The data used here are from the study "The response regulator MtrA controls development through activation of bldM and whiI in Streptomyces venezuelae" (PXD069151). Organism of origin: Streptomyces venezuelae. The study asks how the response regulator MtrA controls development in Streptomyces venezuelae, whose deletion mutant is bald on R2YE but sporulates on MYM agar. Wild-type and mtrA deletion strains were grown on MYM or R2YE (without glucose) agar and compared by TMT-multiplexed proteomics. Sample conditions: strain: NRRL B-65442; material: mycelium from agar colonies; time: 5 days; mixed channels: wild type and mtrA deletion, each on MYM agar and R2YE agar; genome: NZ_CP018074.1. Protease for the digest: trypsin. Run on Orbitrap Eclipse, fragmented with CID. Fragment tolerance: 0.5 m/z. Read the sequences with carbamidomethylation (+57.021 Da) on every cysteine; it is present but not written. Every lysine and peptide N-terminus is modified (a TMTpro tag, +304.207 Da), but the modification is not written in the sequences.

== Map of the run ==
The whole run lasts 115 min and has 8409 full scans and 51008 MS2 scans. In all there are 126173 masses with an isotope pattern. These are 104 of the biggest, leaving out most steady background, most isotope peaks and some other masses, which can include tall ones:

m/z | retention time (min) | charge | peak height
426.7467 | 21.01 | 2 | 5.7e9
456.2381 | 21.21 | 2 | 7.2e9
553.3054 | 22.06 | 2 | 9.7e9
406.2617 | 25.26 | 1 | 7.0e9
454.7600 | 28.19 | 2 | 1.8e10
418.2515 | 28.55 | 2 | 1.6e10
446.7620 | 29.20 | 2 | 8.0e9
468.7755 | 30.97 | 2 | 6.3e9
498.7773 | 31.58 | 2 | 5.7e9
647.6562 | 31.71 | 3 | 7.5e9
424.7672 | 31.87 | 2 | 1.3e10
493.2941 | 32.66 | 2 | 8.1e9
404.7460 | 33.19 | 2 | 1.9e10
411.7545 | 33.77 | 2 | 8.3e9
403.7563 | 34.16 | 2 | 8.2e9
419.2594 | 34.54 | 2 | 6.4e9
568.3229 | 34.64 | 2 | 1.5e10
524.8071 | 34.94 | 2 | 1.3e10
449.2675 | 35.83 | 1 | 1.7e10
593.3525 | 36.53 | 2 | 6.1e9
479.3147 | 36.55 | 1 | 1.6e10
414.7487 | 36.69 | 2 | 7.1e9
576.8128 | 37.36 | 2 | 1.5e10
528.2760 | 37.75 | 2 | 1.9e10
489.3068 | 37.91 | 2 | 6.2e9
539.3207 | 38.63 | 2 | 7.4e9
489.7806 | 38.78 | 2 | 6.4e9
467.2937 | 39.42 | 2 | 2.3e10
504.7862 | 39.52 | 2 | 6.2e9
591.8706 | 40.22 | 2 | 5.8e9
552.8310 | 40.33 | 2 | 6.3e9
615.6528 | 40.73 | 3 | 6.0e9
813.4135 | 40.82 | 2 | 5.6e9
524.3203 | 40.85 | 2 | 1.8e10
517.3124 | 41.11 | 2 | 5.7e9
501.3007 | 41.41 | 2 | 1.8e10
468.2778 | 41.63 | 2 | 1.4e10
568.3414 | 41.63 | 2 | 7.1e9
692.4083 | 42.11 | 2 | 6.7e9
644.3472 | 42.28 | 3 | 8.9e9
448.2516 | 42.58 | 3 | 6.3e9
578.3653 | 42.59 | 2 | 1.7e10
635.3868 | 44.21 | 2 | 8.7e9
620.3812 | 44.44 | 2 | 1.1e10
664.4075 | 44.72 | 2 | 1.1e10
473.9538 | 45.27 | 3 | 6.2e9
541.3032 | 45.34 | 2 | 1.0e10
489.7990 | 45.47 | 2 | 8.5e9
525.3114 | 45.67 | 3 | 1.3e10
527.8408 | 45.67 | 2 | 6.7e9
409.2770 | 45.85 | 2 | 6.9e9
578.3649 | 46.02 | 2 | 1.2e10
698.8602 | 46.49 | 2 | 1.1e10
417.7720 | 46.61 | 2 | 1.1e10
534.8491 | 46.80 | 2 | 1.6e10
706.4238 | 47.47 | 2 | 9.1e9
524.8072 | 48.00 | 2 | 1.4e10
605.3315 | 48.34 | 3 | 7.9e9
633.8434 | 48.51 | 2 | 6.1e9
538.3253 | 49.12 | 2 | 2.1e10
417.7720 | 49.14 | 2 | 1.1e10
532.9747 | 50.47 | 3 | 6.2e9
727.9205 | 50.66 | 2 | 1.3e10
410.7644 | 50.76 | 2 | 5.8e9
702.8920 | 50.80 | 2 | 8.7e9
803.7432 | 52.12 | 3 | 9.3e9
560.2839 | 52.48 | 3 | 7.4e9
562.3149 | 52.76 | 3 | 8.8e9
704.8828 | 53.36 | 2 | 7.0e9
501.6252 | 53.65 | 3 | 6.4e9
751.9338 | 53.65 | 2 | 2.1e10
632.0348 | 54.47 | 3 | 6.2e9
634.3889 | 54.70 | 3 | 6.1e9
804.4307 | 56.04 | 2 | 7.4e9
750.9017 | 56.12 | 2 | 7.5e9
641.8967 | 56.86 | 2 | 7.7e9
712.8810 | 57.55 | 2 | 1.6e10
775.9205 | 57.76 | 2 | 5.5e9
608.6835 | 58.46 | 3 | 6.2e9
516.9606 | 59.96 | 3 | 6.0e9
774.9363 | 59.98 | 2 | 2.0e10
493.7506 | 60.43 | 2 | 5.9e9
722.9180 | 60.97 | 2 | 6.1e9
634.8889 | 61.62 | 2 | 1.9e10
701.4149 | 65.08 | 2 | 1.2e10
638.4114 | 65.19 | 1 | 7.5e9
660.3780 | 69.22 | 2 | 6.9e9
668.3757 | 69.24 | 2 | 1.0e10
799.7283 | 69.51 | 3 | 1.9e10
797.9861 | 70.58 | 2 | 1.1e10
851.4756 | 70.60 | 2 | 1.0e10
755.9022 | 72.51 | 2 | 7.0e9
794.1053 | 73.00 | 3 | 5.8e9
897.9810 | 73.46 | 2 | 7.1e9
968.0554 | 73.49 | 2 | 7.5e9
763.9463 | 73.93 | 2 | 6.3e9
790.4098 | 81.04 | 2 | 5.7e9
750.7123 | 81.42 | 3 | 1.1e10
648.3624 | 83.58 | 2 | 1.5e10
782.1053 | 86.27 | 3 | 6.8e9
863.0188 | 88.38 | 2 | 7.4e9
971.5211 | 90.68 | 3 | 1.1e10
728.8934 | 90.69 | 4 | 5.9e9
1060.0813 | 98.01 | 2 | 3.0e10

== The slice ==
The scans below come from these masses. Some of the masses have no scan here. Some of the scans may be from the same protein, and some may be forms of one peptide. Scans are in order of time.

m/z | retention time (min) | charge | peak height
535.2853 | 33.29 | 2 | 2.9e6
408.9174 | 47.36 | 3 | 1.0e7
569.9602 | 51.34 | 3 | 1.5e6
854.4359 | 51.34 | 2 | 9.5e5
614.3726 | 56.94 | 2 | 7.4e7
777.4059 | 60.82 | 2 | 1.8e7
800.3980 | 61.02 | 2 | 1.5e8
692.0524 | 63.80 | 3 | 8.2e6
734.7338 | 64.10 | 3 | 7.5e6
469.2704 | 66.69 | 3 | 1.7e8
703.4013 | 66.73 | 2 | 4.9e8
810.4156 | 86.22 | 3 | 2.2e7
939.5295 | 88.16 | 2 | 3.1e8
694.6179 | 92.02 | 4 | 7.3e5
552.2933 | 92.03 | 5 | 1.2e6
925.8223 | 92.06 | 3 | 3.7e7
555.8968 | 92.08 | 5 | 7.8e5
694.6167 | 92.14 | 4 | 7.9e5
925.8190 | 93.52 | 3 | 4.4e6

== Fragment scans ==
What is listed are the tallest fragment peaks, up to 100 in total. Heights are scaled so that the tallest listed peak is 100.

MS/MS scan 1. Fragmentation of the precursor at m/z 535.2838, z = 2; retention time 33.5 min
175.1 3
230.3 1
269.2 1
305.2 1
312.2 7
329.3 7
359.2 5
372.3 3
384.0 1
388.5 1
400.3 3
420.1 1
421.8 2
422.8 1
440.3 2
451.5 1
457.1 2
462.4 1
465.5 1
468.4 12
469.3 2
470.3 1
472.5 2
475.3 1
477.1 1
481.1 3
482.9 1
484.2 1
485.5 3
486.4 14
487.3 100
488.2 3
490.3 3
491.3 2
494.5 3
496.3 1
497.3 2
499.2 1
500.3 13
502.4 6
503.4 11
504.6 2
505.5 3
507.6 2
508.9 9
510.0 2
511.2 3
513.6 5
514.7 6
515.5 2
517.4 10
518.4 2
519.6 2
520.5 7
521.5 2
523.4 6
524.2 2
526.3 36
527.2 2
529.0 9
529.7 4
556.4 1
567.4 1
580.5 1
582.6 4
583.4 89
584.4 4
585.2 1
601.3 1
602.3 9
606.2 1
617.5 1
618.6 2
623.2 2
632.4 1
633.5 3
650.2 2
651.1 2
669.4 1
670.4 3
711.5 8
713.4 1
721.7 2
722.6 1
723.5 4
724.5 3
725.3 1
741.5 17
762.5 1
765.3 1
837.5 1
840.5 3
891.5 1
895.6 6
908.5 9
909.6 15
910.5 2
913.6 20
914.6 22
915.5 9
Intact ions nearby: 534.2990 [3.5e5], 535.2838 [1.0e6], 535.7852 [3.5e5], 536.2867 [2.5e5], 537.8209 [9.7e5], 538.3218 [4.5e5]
Interpretation: YDSAPGR, 95%
Protein: 3-hydroxyacyl-CoA dehydrogenase (DEJ46_20090, A0A5P2ASP3)
Peak annotations: 175.1 [y1] | 312.2 [y3-NH3] | 329.3 [y3] | 400.3 [y4] | 440.3 [a1] | 468.4 [b1] | 487.3 [y5] | 488.2 [y5 isotope] | 526.3 [parent-H2O 2+] | 583.4 [b2] | 602.3 [y6] | 670.4 [b3] | 723.5 [b4-H2O] | 741.5 [b4] | 895.6 [b6]

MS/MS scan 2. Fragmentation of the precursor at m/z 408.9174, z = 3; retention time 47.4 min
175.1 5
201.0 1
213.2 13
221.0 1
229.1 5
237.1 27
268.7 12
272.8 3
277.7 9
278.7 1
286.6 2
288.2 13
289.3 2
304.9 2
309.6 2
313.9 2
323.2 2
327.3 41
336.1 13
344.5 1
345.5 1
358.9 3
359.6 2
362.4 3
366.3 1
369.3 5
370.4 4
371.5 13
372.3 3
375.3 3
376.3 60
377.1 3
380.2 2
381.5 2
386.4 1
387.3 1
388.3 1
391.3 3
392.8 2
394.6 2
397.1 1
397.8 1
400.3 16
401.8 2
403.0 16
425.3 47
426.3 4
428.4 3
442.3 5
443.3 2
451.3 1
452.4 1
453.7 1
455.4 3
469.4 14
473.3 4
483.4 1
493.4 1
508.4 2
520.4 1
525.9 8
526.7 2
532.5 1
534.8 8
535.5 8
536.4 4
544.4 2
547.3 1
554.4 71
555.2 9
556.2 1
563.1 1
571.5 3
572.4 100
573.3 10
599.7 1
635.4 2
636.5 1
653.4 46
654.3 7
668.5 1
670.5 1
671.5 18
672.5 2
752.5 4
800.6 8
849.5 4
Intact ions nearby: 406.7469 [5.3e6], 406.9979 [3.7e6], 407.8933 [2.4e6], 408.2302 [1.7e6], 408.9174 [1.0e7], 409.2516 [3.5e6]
Interpretation: APVVPGPGAR, 99%
Protein: DNA-binding response regulator (DEJ49_34180, A0A5P2CXE5)
Peak annotations: 175.1 [y1] | 277.7 [y6 2+] | 327.3 [y7 2+] | 376.3 [b1] | 377.1 [b1 isotope] | 400.3 [y4] | 403.0 [parent-H2O 3+] | 425.3 [y9 2+] | 455.4 [b2-H2O] | 473.3 [b2] | 525.9 [b9 2+] | 544.4 [a3] | 554.4 [y6] | 555.2 [y6 isotope] | 572.4 [b3] | 573.3 [b3 isotope] | 653.4 [y7] | 654.3 [y7 isotope] | 671.5 [b4] | 672.5 [b4 isotope] | 752.5 [y8] | 849.5 [y9]

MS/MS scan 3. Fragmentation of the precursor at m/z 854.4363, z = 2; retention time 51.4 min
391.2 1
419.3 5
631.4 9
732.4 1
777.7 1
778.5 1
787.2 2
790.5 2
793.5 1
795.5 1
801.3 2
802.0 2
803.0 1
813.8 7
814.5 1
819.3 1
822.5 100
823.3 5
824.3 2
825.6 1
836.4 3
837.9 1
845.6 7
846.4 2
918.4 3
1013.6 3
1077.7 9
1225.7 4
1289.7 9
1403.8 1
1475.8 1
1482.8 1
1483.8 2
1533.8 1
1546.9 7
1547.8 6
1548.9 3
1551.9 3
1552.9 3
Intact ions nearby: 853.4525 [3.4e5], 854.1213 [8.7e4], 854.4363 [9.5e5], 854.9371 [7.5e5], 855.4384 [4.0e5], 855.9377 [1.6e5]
Interpretation: NPDTGELM[+15.9949]NQLR, 90%
Protein: Alkaline phosphatase family protein (DEJ46_10045, A0A5P2AM95)
Peak annotations: 419.3 [b1] | 631.4 [b3] | 790.5 [y6] | 845.6 [parent-H2O 2+] | 918.4 [b6] | 1013.6 [b7-H2O] | 1077.7 [y9] | 1289.7 [y11] | 1403.8 [b10-NH3] | 1533.8 [b11]

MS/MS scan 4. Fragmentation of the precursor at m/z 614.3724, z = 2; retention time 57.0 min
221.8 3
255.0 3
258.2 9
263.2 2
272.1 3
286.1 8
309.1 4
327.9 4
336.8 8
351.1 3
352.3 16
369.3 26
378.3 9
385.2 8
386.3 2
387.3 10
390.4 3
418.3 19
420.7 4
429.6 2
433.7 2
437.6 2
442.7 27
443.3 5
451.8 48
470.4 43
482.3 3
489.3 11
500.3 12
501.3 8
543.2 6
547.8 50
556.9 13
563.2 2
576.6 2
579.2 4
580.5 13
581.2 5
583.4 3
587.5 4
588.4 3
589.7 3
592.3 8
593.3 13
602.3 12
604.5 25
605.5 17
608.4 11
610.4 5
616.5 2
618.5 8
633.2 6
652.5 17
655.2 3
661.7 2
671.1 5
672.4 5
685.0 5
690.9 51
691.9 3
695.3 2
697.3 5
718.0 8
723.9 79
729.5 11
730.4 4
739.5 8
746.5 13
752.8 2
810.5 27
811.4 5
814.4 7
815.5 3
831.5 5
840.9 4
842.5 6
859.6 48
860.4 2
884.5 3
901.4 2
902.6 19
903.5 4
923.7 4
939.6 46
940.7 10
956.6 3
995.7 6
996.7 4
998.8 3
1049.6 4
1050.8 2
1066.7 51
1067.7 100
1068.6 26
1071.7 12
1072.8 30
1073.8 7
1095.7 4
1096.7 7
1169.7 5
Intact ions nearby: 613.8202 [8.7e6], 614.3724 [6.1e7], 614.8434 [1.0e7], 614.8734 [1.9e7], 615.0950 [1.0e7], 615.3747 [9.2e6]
Interpretation: LAEQLPPR, 99%
Protein: Alkaline phosphatase family protein (DEJ46_10045, A0A5P2AM95)
Peak annotations: 352.3 [y3-NH3] | 369.3 [y3] | 390.4 [a1] | 418.3 [b1] | 489.3 [b2] | 610.4 [y5] | 618.5 [b3] | 729.5 [b4-NH3] | 730.4 [b4-NH3 isotope] | 739.5 [y6] | 746.5 [b4] | 810.5 [y7] | 811.4 [y7 isotope] | 842.5 [b5-NH3] | 859.6 [b5] | 939.6 [b6-NH3] | 940.7 [b6-NH3 isotope] | 956.6 [b6]

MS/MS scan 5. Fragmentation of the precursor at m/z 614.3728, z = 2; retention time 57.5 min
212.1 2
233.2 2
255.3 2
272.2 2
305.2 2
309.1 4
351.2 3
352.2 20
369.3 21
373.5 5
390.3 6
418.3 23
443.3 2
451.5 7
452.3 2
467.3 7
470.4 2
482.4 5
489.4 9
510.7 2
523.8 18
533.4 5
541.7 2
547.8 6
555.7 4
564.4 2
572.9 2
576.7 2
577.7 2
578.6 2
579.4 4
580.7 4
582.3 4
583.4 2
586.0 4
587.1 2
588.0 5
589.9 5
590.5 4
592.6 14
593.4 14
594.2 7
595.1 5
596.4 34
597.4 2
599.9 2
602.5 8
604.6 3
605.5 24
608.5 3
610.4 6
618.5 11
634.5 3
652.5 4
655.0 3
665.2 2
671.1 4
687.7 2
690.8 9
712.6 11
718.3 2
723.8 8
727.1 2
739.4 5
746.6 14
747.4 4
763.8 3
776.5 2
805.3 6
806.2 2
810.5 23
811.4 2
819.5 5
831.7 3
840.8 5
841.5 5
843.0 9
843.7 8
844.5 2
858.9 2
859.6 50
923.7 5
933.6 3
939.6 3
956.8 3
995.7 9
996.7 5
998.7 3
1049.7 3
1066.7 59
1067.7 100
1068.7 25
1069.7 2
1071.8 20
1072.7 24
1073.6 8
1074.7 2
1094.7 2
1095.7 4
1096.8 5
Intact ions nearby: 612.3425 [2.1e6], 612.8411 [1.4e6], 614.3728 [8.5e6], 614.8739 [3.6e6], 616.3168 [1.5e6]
The same precursor as scan 4. Recurring here: that scan's b3, b4, b5, b6, y3, y5, y6 and y7.
Interpretation: LAEQLPPR, 99%
Protein: Alkaline phosphatase family protein (DEJ46_10045, A0A5P2AM95)
Peak annotations: 272.2 [y2] | 352.2 [y3-NH3] | 369.3 [y3] | 390.3 [a1] | 418.3 [b1] | 482.4 [y4] | 489.4 [b2] | 590.5 [a3] | 605.5 [parent-H2O 2+] | 610.4 [y5] | 618.5 [b3] | 739.4 [y6] | 746.6 [b4] | 747.4 [b4 isotope] | 810.5 [y7] | 811.4 [y7 isotope] | 841.5 [b5-H2O] | 859.6 [b5] | 939.6 [b6-NH3] | 956.8 [b6]

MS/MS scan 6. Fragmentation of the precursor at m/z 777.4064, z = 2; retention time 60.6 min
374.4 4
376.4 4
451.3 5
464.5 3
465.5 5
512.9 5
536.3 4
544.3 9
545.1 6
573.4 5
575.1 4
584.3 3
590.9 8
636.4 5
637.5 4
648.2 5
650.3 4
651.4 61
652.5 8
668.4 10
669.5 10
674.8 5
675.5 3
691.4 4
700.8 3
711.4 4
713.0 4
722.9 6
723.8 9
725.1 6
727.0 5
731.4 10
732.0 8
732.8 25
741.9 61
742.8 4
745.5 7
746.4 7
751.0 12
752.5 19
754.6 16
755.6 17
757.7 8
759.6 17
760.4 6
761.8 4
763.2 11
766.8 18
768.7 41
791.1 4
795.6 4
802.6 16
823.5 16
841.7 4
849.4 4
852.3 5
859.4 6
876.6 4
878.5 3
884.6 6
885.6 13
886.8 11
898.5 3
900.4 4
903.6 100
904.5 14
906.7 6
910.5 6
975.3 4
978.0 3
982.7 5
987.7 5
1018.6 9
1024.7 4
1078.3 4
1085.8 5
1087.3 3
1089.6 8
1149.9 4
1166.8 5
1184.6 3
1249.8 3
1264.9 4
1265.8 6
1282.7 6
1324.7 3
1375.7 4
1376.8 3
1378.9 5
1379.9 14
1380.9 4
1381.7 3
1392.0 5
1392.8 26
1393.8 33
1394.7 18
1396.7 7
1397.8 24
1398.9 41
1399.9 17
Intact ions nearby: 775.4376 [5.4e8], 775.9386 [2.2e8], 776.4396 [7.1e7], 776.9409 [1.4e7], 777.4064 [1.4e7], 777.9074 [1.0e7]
Interpretation: CADTPGFIVNR, 99%
Protein: 3-hydroxyacyl-CoA dehydrogenase (DEJ46_20090, A0A5P2ASP3)
Peak annotations: 465.5 [b1] | 651.4 [b3] | 652.5 [b3 isotope] | 752.5 [b4] | 768.7 [parent-H2O 2+] | 802.6 [y7] | 885.6 [y8-H2O] | 903.6 [y8] | 904.5 [y8 isotope] | 906.7 [b6] | 1018.6 [y9] | 1089.6 [y10] | 1166.8 [b8] | 1265.8 [b9] | 1379.9 [b10] | 1380.9 [b10 isotope]

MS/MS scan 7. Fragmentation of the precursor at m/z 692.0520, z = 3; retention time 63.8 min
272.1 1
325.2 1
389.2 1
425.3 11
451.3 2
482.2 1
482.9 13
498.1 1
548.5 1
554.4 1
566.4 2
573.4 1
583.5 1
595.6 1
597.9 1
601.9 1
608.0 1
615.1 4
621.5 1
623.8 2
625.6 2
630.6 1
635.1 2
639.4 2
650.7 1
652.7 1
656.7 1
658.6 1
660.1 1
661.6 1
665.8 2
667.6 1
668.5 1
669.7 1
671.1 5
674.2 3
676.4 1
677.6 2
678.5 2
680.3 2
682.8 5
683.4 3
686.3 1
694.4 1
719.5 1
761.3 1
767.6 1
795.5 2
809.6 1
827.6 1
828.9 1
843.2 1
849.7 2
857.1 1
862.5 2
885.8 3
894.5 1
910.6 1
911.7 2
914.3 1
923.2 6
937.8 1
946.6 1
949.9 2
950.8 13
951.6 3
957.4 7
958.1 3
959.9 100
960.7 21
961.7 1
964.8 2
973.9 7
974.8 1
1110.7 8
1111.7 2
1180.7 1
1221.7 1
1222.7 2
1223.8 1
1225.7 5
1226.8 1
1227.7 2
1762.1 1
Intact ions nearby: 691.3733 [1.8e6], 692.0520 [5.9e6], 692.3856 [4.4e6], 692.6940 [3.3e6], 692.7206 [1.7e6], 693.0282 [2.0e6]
Interpretation: GGFTQVTDDLKER, 99%
Protein: Phosphoserine phosphatase (serB, A0A5P2AXU9)
Peak annotations: 425.3 [y4 2+] | 482.9 [y5 2+] | 795.5 [b5] | 950.8 [b12 2+] | 1110.7 [b8] | 1111.7 [b8 isotope] | 1225.7 [b9] | 1226.8 [b9 isotope]

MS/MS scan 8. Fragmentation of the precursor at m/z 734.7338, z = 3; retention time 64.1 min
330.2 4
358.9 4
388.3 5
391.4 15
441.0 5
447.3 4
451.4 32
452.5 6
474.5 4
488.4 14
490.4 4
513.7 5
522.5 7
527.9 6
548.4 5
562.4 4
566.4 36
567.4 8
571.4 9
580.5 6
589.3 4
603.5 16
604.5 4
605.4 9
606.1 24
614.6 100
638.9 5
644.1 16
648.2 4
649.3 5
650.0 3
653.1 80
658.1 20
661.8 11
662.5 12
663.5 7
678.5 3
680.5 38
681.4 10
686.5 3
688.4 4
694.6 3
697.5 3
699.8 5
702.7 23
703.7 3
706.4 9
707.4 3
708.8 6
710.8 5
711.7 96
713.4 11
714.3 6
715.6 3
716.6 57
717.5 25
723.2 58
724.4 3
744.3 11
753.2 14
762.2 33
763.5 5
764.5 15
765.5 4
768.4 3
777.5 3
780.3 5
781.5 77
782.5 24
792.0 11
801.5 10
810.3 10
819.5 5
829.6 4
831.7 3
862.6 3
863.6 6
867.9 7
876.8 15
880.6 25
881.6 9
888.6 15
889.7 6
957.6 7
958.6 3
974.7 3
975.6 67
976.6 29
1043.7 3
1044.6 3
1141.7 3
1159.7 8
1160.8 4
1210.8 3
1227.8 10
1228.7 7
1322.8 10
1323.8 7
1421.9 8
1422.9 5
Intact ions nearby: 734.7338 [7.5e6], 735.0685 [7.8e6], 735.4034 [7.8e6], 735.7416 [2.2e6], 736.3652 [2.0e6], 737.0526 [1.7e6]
Interpretation: GQLLDGSPSYVTNDK, 99%
Protein: Glycine/betaine ABC transporter substrate-binding protein (DEJ51_03655, A0A5P2DF98)
Peak annotations: 391.4 [y4 2+] | 451.4 [y1] | 452.5 [y1 isotope] | 488.4 [b7 2+] | 490.4 [b2] | 548.4 [y2-H2O] | 566.4 [y2] | 567.4 [y2 isotope] | 571.4 [b9-H2O 2+] | 580.5 [b9 2+] | 603.5 [b3] | 604.5 [b3 isotope] | 605.4 [y8-H2O 2+] | 614.6 [y8 2+] | 653.1 [b10-H2O 2+] | 658.1 [y9 2+] | 661.8 [b10 2+] | 680.5 [y3] | 681.4 [y3 isotope] | 686.5 [y10 2+] | 702.7 [b11-H2O 2+] | 711.7 [b11 2+] | 716.6 [b4] | 717.5 [b4 isotope] | 744.3 [y11 2+] | 753.2 [b12-H2O 2+] | 762.2 [b12 2+] | 763.5 [y4-H2O] | 764.5 [y4-NH3] | 765.5 [y4-NH3 isotope] | 781.5 [y4] | 782.5 [y4 isotope] | 831.7 [b5] | 862.6 [y5-H2O] | 876.8 [b14 2+] | 880.6 [y5] | 881.6 [y5 isotope] | 888.6 [b6] | 889.7 [b6 isotope] | 957.6 [b7-H2O] | 975.6 [b7] | 976.6 [b7 isotope] | 1043.7 [y6] | 1141.7 [b9-H2O] | 1159.7 [b9] | 1160.8 [b9 isotope] | 1227.8 [y8] | 1228.7 [y8 isotope] | 1322.8 [b10] | 1323.8 [b10 isotope] | 1421.9 [b11] | 1422.9 [b11 isotope]

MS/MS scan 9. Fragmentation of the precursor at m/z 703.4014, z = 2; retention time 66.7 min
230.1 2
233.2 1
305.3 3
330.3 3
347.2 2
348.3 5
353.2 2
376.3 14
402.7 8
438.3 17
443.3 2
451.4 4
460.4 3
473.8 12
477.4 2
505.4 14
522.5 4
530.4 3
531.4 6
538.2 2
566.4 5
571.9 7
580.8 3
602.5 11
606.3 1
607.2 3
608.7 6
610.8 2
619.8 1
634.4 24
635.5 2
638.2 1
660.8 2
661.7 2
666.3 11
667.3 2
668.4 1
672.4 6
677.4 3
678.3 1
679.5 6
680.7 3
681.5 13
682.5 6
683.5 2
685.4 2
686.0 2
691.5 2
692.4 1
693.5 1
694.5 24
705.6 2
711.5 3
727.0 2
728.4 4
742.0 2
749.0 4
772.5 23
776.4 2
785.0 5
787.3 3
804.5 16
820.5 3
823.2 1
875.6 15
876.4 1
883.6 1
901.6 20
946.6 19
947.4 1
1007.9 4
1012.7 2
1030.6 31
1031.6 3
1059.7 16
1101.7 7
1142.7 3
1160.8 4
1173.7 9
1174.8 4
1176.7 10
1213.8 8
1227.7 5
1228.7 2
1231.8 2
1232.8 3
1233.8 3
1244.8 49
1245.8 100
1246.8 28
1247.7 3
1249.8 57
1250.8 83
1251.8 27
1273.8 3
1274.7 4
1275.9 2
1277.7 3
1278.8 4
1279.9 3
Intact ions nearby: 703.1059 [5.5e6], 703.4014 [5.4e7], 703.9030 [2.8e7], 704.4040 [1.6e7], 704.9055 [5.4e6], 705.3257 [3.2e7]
Interpretation: AEEAVAALTAR, 99%
Protein: 3-hydroxyacyl-CoA dehydrogenase (DEJ46_20090, A0A5P2ASP3)
Peak annotations: 330.3 [y3-NH3] | 347.2 [y3] | 348.3 [a1] | 376.3 [b1] | 451.4 [y9 2+] | 460.4 [y4] | 505.4 [b2] | 531.4 [y5] | 602.5 [y6] | 634.4 [b3] | 635.5 [b3 isotope] | 677.4 [a4] | 694.5 [parent-H2O 2+] | 705.6 [b4] | 772.5 [y8] | 804.5 [b5] | 875.6 [b6] | 876.4 [b6 isotope] | 901.6 [y9] | 946.6 [b7] | 947.4 [b7 isotope] | 1030.6 [y10] | 1031.6 [y10 isotope] | 1059.7 [b8] | 1142.7 [b9-H2O] | 1160.8 [b9] | 1213.8 [b10-H2O] | 1231.8 [b10]

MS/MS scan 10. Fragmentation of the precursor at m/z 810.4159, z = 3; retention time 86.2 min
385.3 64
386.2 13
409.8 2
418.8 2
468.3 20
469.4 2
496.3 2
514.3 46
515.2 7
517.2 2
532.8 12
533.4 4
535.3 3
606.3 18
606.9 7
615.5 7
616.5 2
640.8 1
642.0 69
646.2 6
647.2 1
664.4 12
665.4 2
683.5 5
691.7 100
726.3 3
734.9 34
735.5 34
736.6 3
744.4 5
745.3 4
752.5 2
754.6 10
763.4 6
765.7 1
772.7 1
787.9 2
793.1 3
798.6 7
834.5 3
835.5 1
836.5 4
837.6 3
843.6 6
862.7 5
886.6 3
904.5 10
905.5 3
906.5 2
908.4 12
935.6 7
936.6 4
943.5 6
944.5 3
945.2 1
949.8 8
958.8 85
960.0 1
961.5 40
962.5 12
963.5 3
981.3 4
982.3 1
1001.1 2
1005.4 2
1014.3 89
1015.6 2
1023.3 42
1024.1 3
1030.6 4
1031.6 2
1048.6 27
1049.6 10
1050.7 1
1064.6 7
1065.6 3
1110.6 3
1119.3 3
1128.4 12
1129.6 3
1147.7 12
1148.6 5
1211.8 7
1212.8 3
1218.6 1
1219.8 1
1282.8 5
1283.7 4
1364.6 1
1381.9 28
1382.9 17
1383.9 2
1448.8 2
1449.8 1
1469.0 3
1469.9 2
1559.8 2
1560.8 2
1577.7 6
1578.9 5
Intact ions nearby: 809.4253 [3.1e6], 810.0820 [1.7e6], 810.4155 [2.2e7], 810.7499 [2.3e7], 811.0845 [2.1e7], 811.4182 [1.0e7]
Interpretation: YPVTAVEFAVSGCETEPLR, 99%
Protein: Phosphoserine phosphatase (serB, A0A5P2AXU9)
Peak annotations: 385.3 [y3] | 386.2 [y3 isotope] | 468.3 [b1] | 469.4 [b1 isotope] | 514.3 [y4] | 515.2 [y4 isotope] | 532.8 [b7 2+] | 615.5 [y5] | 616.5 [y5 isotope] | 642.0 [b9 2+] | 664.4 [b3] | 665.4 [b3 isotope] | 683.5 [y12 2+] | 691.7 [b10 2+] | 734.9 [b11 2+] | 744.4 [y6] | 754.6 [b12-H2O 2+] | 834.5 [b13-H2O 2+] | 836.5 [b5] | 843.6 [b13 2+] | 886.6 [y7-H2O] | 904.5 [y7] | 905.5 [y7 isotope] | 908.4 [b14 2+] | 935.6 [b6] | 936.6 [b6 isotope] | 943.5 [y8-H2O] | 949.8 [b15-H2O 2+] | 958.8 [b15 2+] | 961.5 [y8] | 962.5 [y8 isotope] | 1014.3 [b16-H2O 2+] | 1023.3 [b16 2+] | 1048.6 [y9] | 1049.6 [y9 isotope] | 1064.6 [b7] | 1065.6 [b7 isotope] | 1119.3 [b18-H2O 2+] | 1128.4 [b18 2+] | 1147.7 [y10] | 1148.6 [y10 isotope] | 1211.8 [b8] | 1212.8 [b8 isotope] | 1218.6 [y11] | 1219.8 [y11 isotope] | 1282.8 [b9] | 1283.7 [b9 isotope] | 1381.9 [b10] | 1382.9 [b10 isotope] | 1469.0 [b11] | 1469.9 [b11 isotope]

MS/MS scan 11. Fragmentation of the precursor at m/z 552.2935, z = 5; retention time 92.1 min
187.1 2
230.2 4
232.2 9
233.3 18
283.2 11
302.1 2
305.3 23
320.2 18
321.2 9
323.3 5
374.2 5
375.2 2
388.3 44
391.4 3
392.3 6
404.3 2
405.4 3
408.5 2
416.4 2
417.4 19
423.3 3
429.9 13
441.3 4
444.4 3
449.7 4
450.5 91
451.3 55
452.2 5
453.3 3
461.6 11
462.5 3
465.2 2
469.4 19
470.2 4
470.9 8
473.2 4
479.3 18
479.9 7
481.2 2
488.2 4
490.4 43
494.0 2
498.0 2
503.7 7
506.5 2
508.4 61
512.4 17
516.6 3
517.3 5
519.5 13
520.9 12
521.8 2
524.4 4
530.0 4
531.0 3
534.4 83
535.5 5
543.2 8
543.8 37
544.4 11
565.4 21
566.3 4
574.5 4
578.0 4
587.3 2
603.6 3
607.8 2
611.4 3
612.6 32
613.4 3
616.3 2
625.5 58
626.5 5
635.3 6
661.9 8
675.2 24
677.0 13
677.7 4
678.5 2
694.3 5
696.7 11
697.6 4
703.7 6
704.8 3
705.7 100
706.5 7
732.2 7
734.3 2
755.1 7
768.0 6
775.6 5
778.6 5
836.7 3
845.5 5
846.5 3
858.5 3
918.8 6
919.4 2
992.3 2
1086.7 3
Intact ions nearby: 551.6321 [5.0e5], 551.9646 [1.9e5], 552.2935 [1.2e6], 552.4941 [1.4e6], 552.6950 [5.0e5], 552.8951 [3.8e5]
Interpretation: VGT[-18.0106]GGEAVEYVGEWDFPLNK, 65% / VGTGGE[-18.0106]AVEYVGEWDFPLNK, 20%
Same sequence; the site is what is uncertain.
Protein: Peptidoglycan bridge formation glycyltransferase FemA/FemB family protein (DEJ46_19695, A0A5P2AY22)
Peak annotations, assuming the first: 283.2 [y2 2+] | 388.3 [y4 2+] | 404.3 [b1] | 429.9 [b7 2+] | 519.5 [y6 2+] | 543.8 [b9 2+] | 544.4 [b3] | 565.4 [y2] | 566.3 [y2 isotope] | 612.6 [y7 2+] | 625.5 [b10 2+] | 675.2 [b11 2+] | 677.0 [y8 2+] | 705.7 [y9 2+] | 755.1 [y10 2+] | 775.6 [y4] | 858.5 [b7] | 1086.7 [b9]

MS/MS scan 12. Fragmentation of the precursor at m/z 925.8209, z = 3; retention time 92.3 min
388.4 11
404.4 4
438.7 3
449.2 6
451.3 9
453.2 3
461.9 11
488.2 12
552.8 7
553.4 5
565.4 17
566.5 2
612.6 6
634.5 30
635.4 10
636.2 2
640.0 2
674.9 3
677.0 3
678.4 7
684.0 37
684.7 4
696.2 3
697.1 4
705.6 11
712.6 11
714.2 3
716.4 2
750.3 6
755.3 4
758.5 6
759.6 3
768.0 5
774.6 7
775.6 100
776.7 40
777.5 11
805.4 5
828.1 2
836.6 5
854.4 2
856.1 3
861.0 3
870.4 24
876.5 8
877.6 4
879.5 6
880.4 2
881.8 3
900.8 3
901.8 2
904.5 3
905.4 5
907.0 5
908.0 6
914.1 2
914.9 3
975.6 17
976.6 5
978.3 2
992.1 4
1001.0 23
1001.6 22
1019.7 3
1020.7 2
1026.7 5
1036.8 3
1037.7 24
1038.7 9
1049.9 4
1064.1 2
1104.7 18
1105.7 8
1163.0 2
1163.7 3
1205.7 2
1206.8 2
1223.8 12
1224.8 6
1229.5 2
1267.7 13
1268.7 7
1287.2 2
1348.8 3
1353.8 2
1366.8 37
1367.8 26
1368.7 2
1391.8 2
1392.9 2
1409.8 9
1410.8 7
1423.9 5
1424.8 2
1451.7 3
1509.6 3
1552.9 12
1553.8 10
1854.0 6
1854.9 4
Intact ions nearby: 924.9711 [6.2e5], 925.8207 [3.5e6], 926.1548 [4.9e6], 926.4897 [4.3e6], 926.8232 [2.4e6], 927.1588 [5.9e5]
Interpretation: VGTGGEAVEYVGEWDFPLNK, 99%
Protein: Peptidoglycan bridge formation glycyltransferase FemA/FemB family protein (DEJ46_19695, A0A5P2AY22)
Peak annotations: 388.4 [y4 2+] | 404.4 [b1] | 451.3 [y1] | 461.9 [y5 2+] | 565.4 [y2] | 566.5 [y2 isotope] | 634.5 [b10 2+] | 677.0 [y8 2+] | 678.4 [y3] | 684.0 [b11 2+] | 705.6 [y9 2+] | 712.6 [b12 2+] | 758.5 [y4-NH3] | 759.6 [y4-NH3 isotope] | 768.0 [b13-H2O 2+] | 775.6 [y4] | 776.7 [y4 isotope] | 836.6 [y11 2+] | 870.4 [b14 2+] | 876.5 [b7] | 877.6 [b7 isotope] | 975.6 [b8] | 976.6 [b8 isotope] | 992.1 [b16-H2O 2+] | 1001.0 [b16 2+] | 1019.7 [y6-H2O] | 1037.7 [y6] | 1038.7 [y6 isotope] | 1104.7 [b9] | 1105.7 [b9 isotope] | 1205.7 [y7-H2O] | 1223.8 [y7] | 1224.8 [y7 isotope] | 1267.7 [b10] | 1268.7 [b10 isotope] | 1348.8 [b11-H2O] | 1366.8 [b11] | 1367.8 [b11 isotope] | 1391.8 [y9-H2O] | 1392.9 [y9-H2O isotope] | 1409.8 [y9] | 1410.8 [y9 isotope] | 1423.9 [b12] | 1424.8 [b12 isotope] | 1552.9 [b13] | 1553.8 [b13 isotope] | 1854.0 [b15] | 1854.9 [b15 isotope]

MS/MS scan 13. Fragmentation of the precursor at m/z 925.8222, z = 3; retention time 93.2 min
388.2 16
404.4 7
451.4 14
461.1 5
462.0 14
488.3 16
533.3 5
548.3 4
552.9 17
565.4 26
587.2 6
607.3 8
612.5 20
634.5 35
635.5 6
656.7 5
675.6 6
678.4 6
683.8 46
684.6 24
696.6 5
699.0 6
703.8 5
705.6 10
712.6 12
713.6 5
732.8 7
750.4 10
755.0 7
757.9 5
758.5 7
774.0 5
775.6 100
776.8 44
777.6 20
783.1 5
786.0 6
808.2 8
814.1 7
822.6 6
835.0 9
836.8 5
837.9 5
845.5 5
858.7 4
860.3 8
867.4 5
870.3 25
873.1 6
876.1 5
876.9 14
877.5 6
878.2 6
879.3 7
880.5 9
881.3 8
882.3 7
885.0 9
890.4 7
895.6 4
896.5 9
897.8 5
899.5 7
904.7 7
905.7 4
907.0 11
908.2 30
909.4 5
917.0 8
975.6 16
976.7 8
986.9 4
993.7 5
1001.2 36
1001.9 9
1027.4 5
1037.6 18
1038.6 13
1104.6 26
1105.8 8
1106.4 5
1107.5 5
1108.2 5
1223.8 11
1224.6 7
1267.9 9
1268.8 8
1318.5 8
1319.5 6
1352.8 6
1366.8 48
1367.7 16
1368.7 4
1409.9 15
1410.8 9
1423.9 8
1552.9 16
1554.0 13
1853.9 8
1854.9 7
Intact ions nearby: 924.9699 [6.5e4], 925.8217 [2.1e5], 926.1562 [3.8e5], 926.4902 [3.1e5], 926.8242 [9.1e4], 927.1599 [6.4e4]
The same precursor as scan 12. Recurring here: scan 12's y3, y4, y4 2+, y5 2+, y6, y7, y9 and y9 2+.
Interpretation: VGTGGEAVEYVGEWDFPLNK, 99%
Protein: Peptidoglycan bridge formation glycyltransferase FemA/FemB family protein (DEJ46_19695, A0A5P2AY22)
Peak annotations: 388.2 [y4 2+] | 404.4 [b1] | 451.4 [y1] | 462.0 [y5 2+] | 488.3 [b8 2+] | 548.3 [y2-NH3] | 552.9 [b9 2+] | 565.4 [y2] | 612.5 [y7 2+] | 634.5 [b10 2+] | 678.4 [y3] | 683.8 [b11 2+] | 705.6 [y9 2+] | 712.6 [b12 2+] | 755.0 [y10 2+] | 758.5 [y4-NH3] | 775.6 [y4] | 870.3 [b14 2+] | 975.6 [b8] | 976.7 [b8 isotope] | 1001.2 [b16 2+] | 1037.6 [y6] | 1038.6 [y6 isotope] | 1104.6 [b9] | 1105.8 [b9 isotope] | 1223.8 [y7] | 1224.6 [y7 isotope] | 1352.8 [y8] | 1366.8 [b11] | 1367.7 [b11 isotope] | 1409.9 [y9] | 1410.8 [y9 isotope] | 1423.9 [b12] | 1552.9 [b13] | 1554.0 [b13 isotope] | 1853.9 [b15] | 1854.9 [b15 isotope]

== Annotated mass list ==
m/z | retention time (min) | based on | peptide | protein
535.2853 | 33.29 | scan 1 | YDSAPGR | 3-hydroxyacyl-CoA dehydrogenase (A0A5P2ASP3)
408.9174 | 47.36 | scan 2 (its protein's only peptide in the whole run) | APVVPGPGAR | DNA-binding response regulator (A0A5P2CXE5) (rests on one peptide)
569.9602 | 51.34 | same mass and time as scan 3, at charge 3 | NPDTGELM[+15.9949]NQLR | Alkaline phosphatase family protein (A0A5P2AM95)
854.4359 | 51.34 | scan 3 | NPDTGELM[+15.9949]NQLR | Alkaline phosphatase family protein (A0A5P2AM95)
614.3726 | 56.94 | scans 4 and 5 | LAEQLPPR | Alkaline phosphatase family protein (A0A5P2AM95)
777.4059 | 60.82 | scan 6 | CADTPGFIVNR | 3-hydroxyacyl-CoA dehydrogenase (A0A5P2ASP3)
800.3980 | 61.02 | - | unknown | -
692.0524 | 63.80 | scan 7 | GGFTQVTDDLKER | serB
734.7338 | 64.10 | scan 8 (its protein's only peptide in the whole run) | GQLLDGSPSYVTNDK | Glycine/betaine ABC transporter substrate-binding protein (A0A5P2DF98) (rests on one peptide)
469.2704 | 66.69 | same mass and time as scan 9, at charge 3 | AEEAVAALTAR | 3-hydroxyacyl-CoA dehydrogenase (A0A5P2ASP3)
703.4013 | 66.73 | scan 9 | AEEAVAALTAR | 3-hydroxyacyl-CoA dehydrogenase (A0A5P2ASP3)
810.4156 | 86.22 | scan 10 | YPVTAVEFAVSGCETEPLR | serB
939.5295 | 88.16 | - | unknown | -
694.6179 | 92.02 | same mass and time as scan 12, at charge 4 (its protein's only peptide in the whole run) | VGTGGEAVEYVGEWDFPLNK | Peptidoglycan bridge formation glycyltransferase FemA/FemB family protein (A0A5P2AY22) (rests on one peptide)
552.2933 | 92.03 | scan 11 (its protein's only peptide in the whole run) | VGT[-18.0106]GGEAVEYVGEWDFPLNK (site uncertain) | Peptidoglycan bridge formation glycyltransferase FemA/FemB family protein (A0A5P2AY22) (rests on one peptide)
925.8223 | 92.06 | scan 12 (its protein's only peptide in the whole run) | VGTGGEAVEYVGEWDFPLNK | Peptidoglycan bridge formation glycyltransferase FemA/FemB family protein (A0A5P2AY22) (rests on one peptide)
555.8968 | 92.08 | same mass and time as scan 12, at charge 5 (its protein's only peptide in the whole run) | VGTGGEAVEYVGEWDFPLNK | Peptidoglycan bridge formation glycyltransferase FemA/FemB family protein (A0A5P2AY22) (rests on one peptide)
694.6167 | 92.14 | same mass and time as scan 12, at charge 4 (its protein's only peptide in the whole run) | VGTGGEAVEYVGEWDFPLNK | Peptidoglycan bridge formation glycyltransferase FemA/FemB family protein (A0A5P2AY22) (rests on one peptide)
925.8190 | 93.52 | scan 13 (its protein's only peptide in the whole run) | VGTGGEAVEYVGEWDFPLNK | Peptidoglycan bridge formation glycyltransferase FemA/FemB family protein (A0A5P2AY22) (rests on one peptide)

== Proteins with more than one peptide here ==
- Scans 1, 6 and 9: 3 peptides of 3-hydroxyacyl-CoA dehydrogenase (DEJ46_20090, A0A5P2ASP3). These scans cover residues 53-70 and 202-212 of its 520 residues.
- Scans 3, 4 and 5: 2 peptides of Alkaline phosphatase family protein (DEJ46_10045, A0A5P2AM95). These scans cover residues 133-144 and 254-261 of its 401 residues.
- Scans 7 and 10: 2 peptides of Phosphoserine phosphatase (serB, A0A5P2AXU9). These scans cover residues 137-155 and 276-288 of its 404 residues.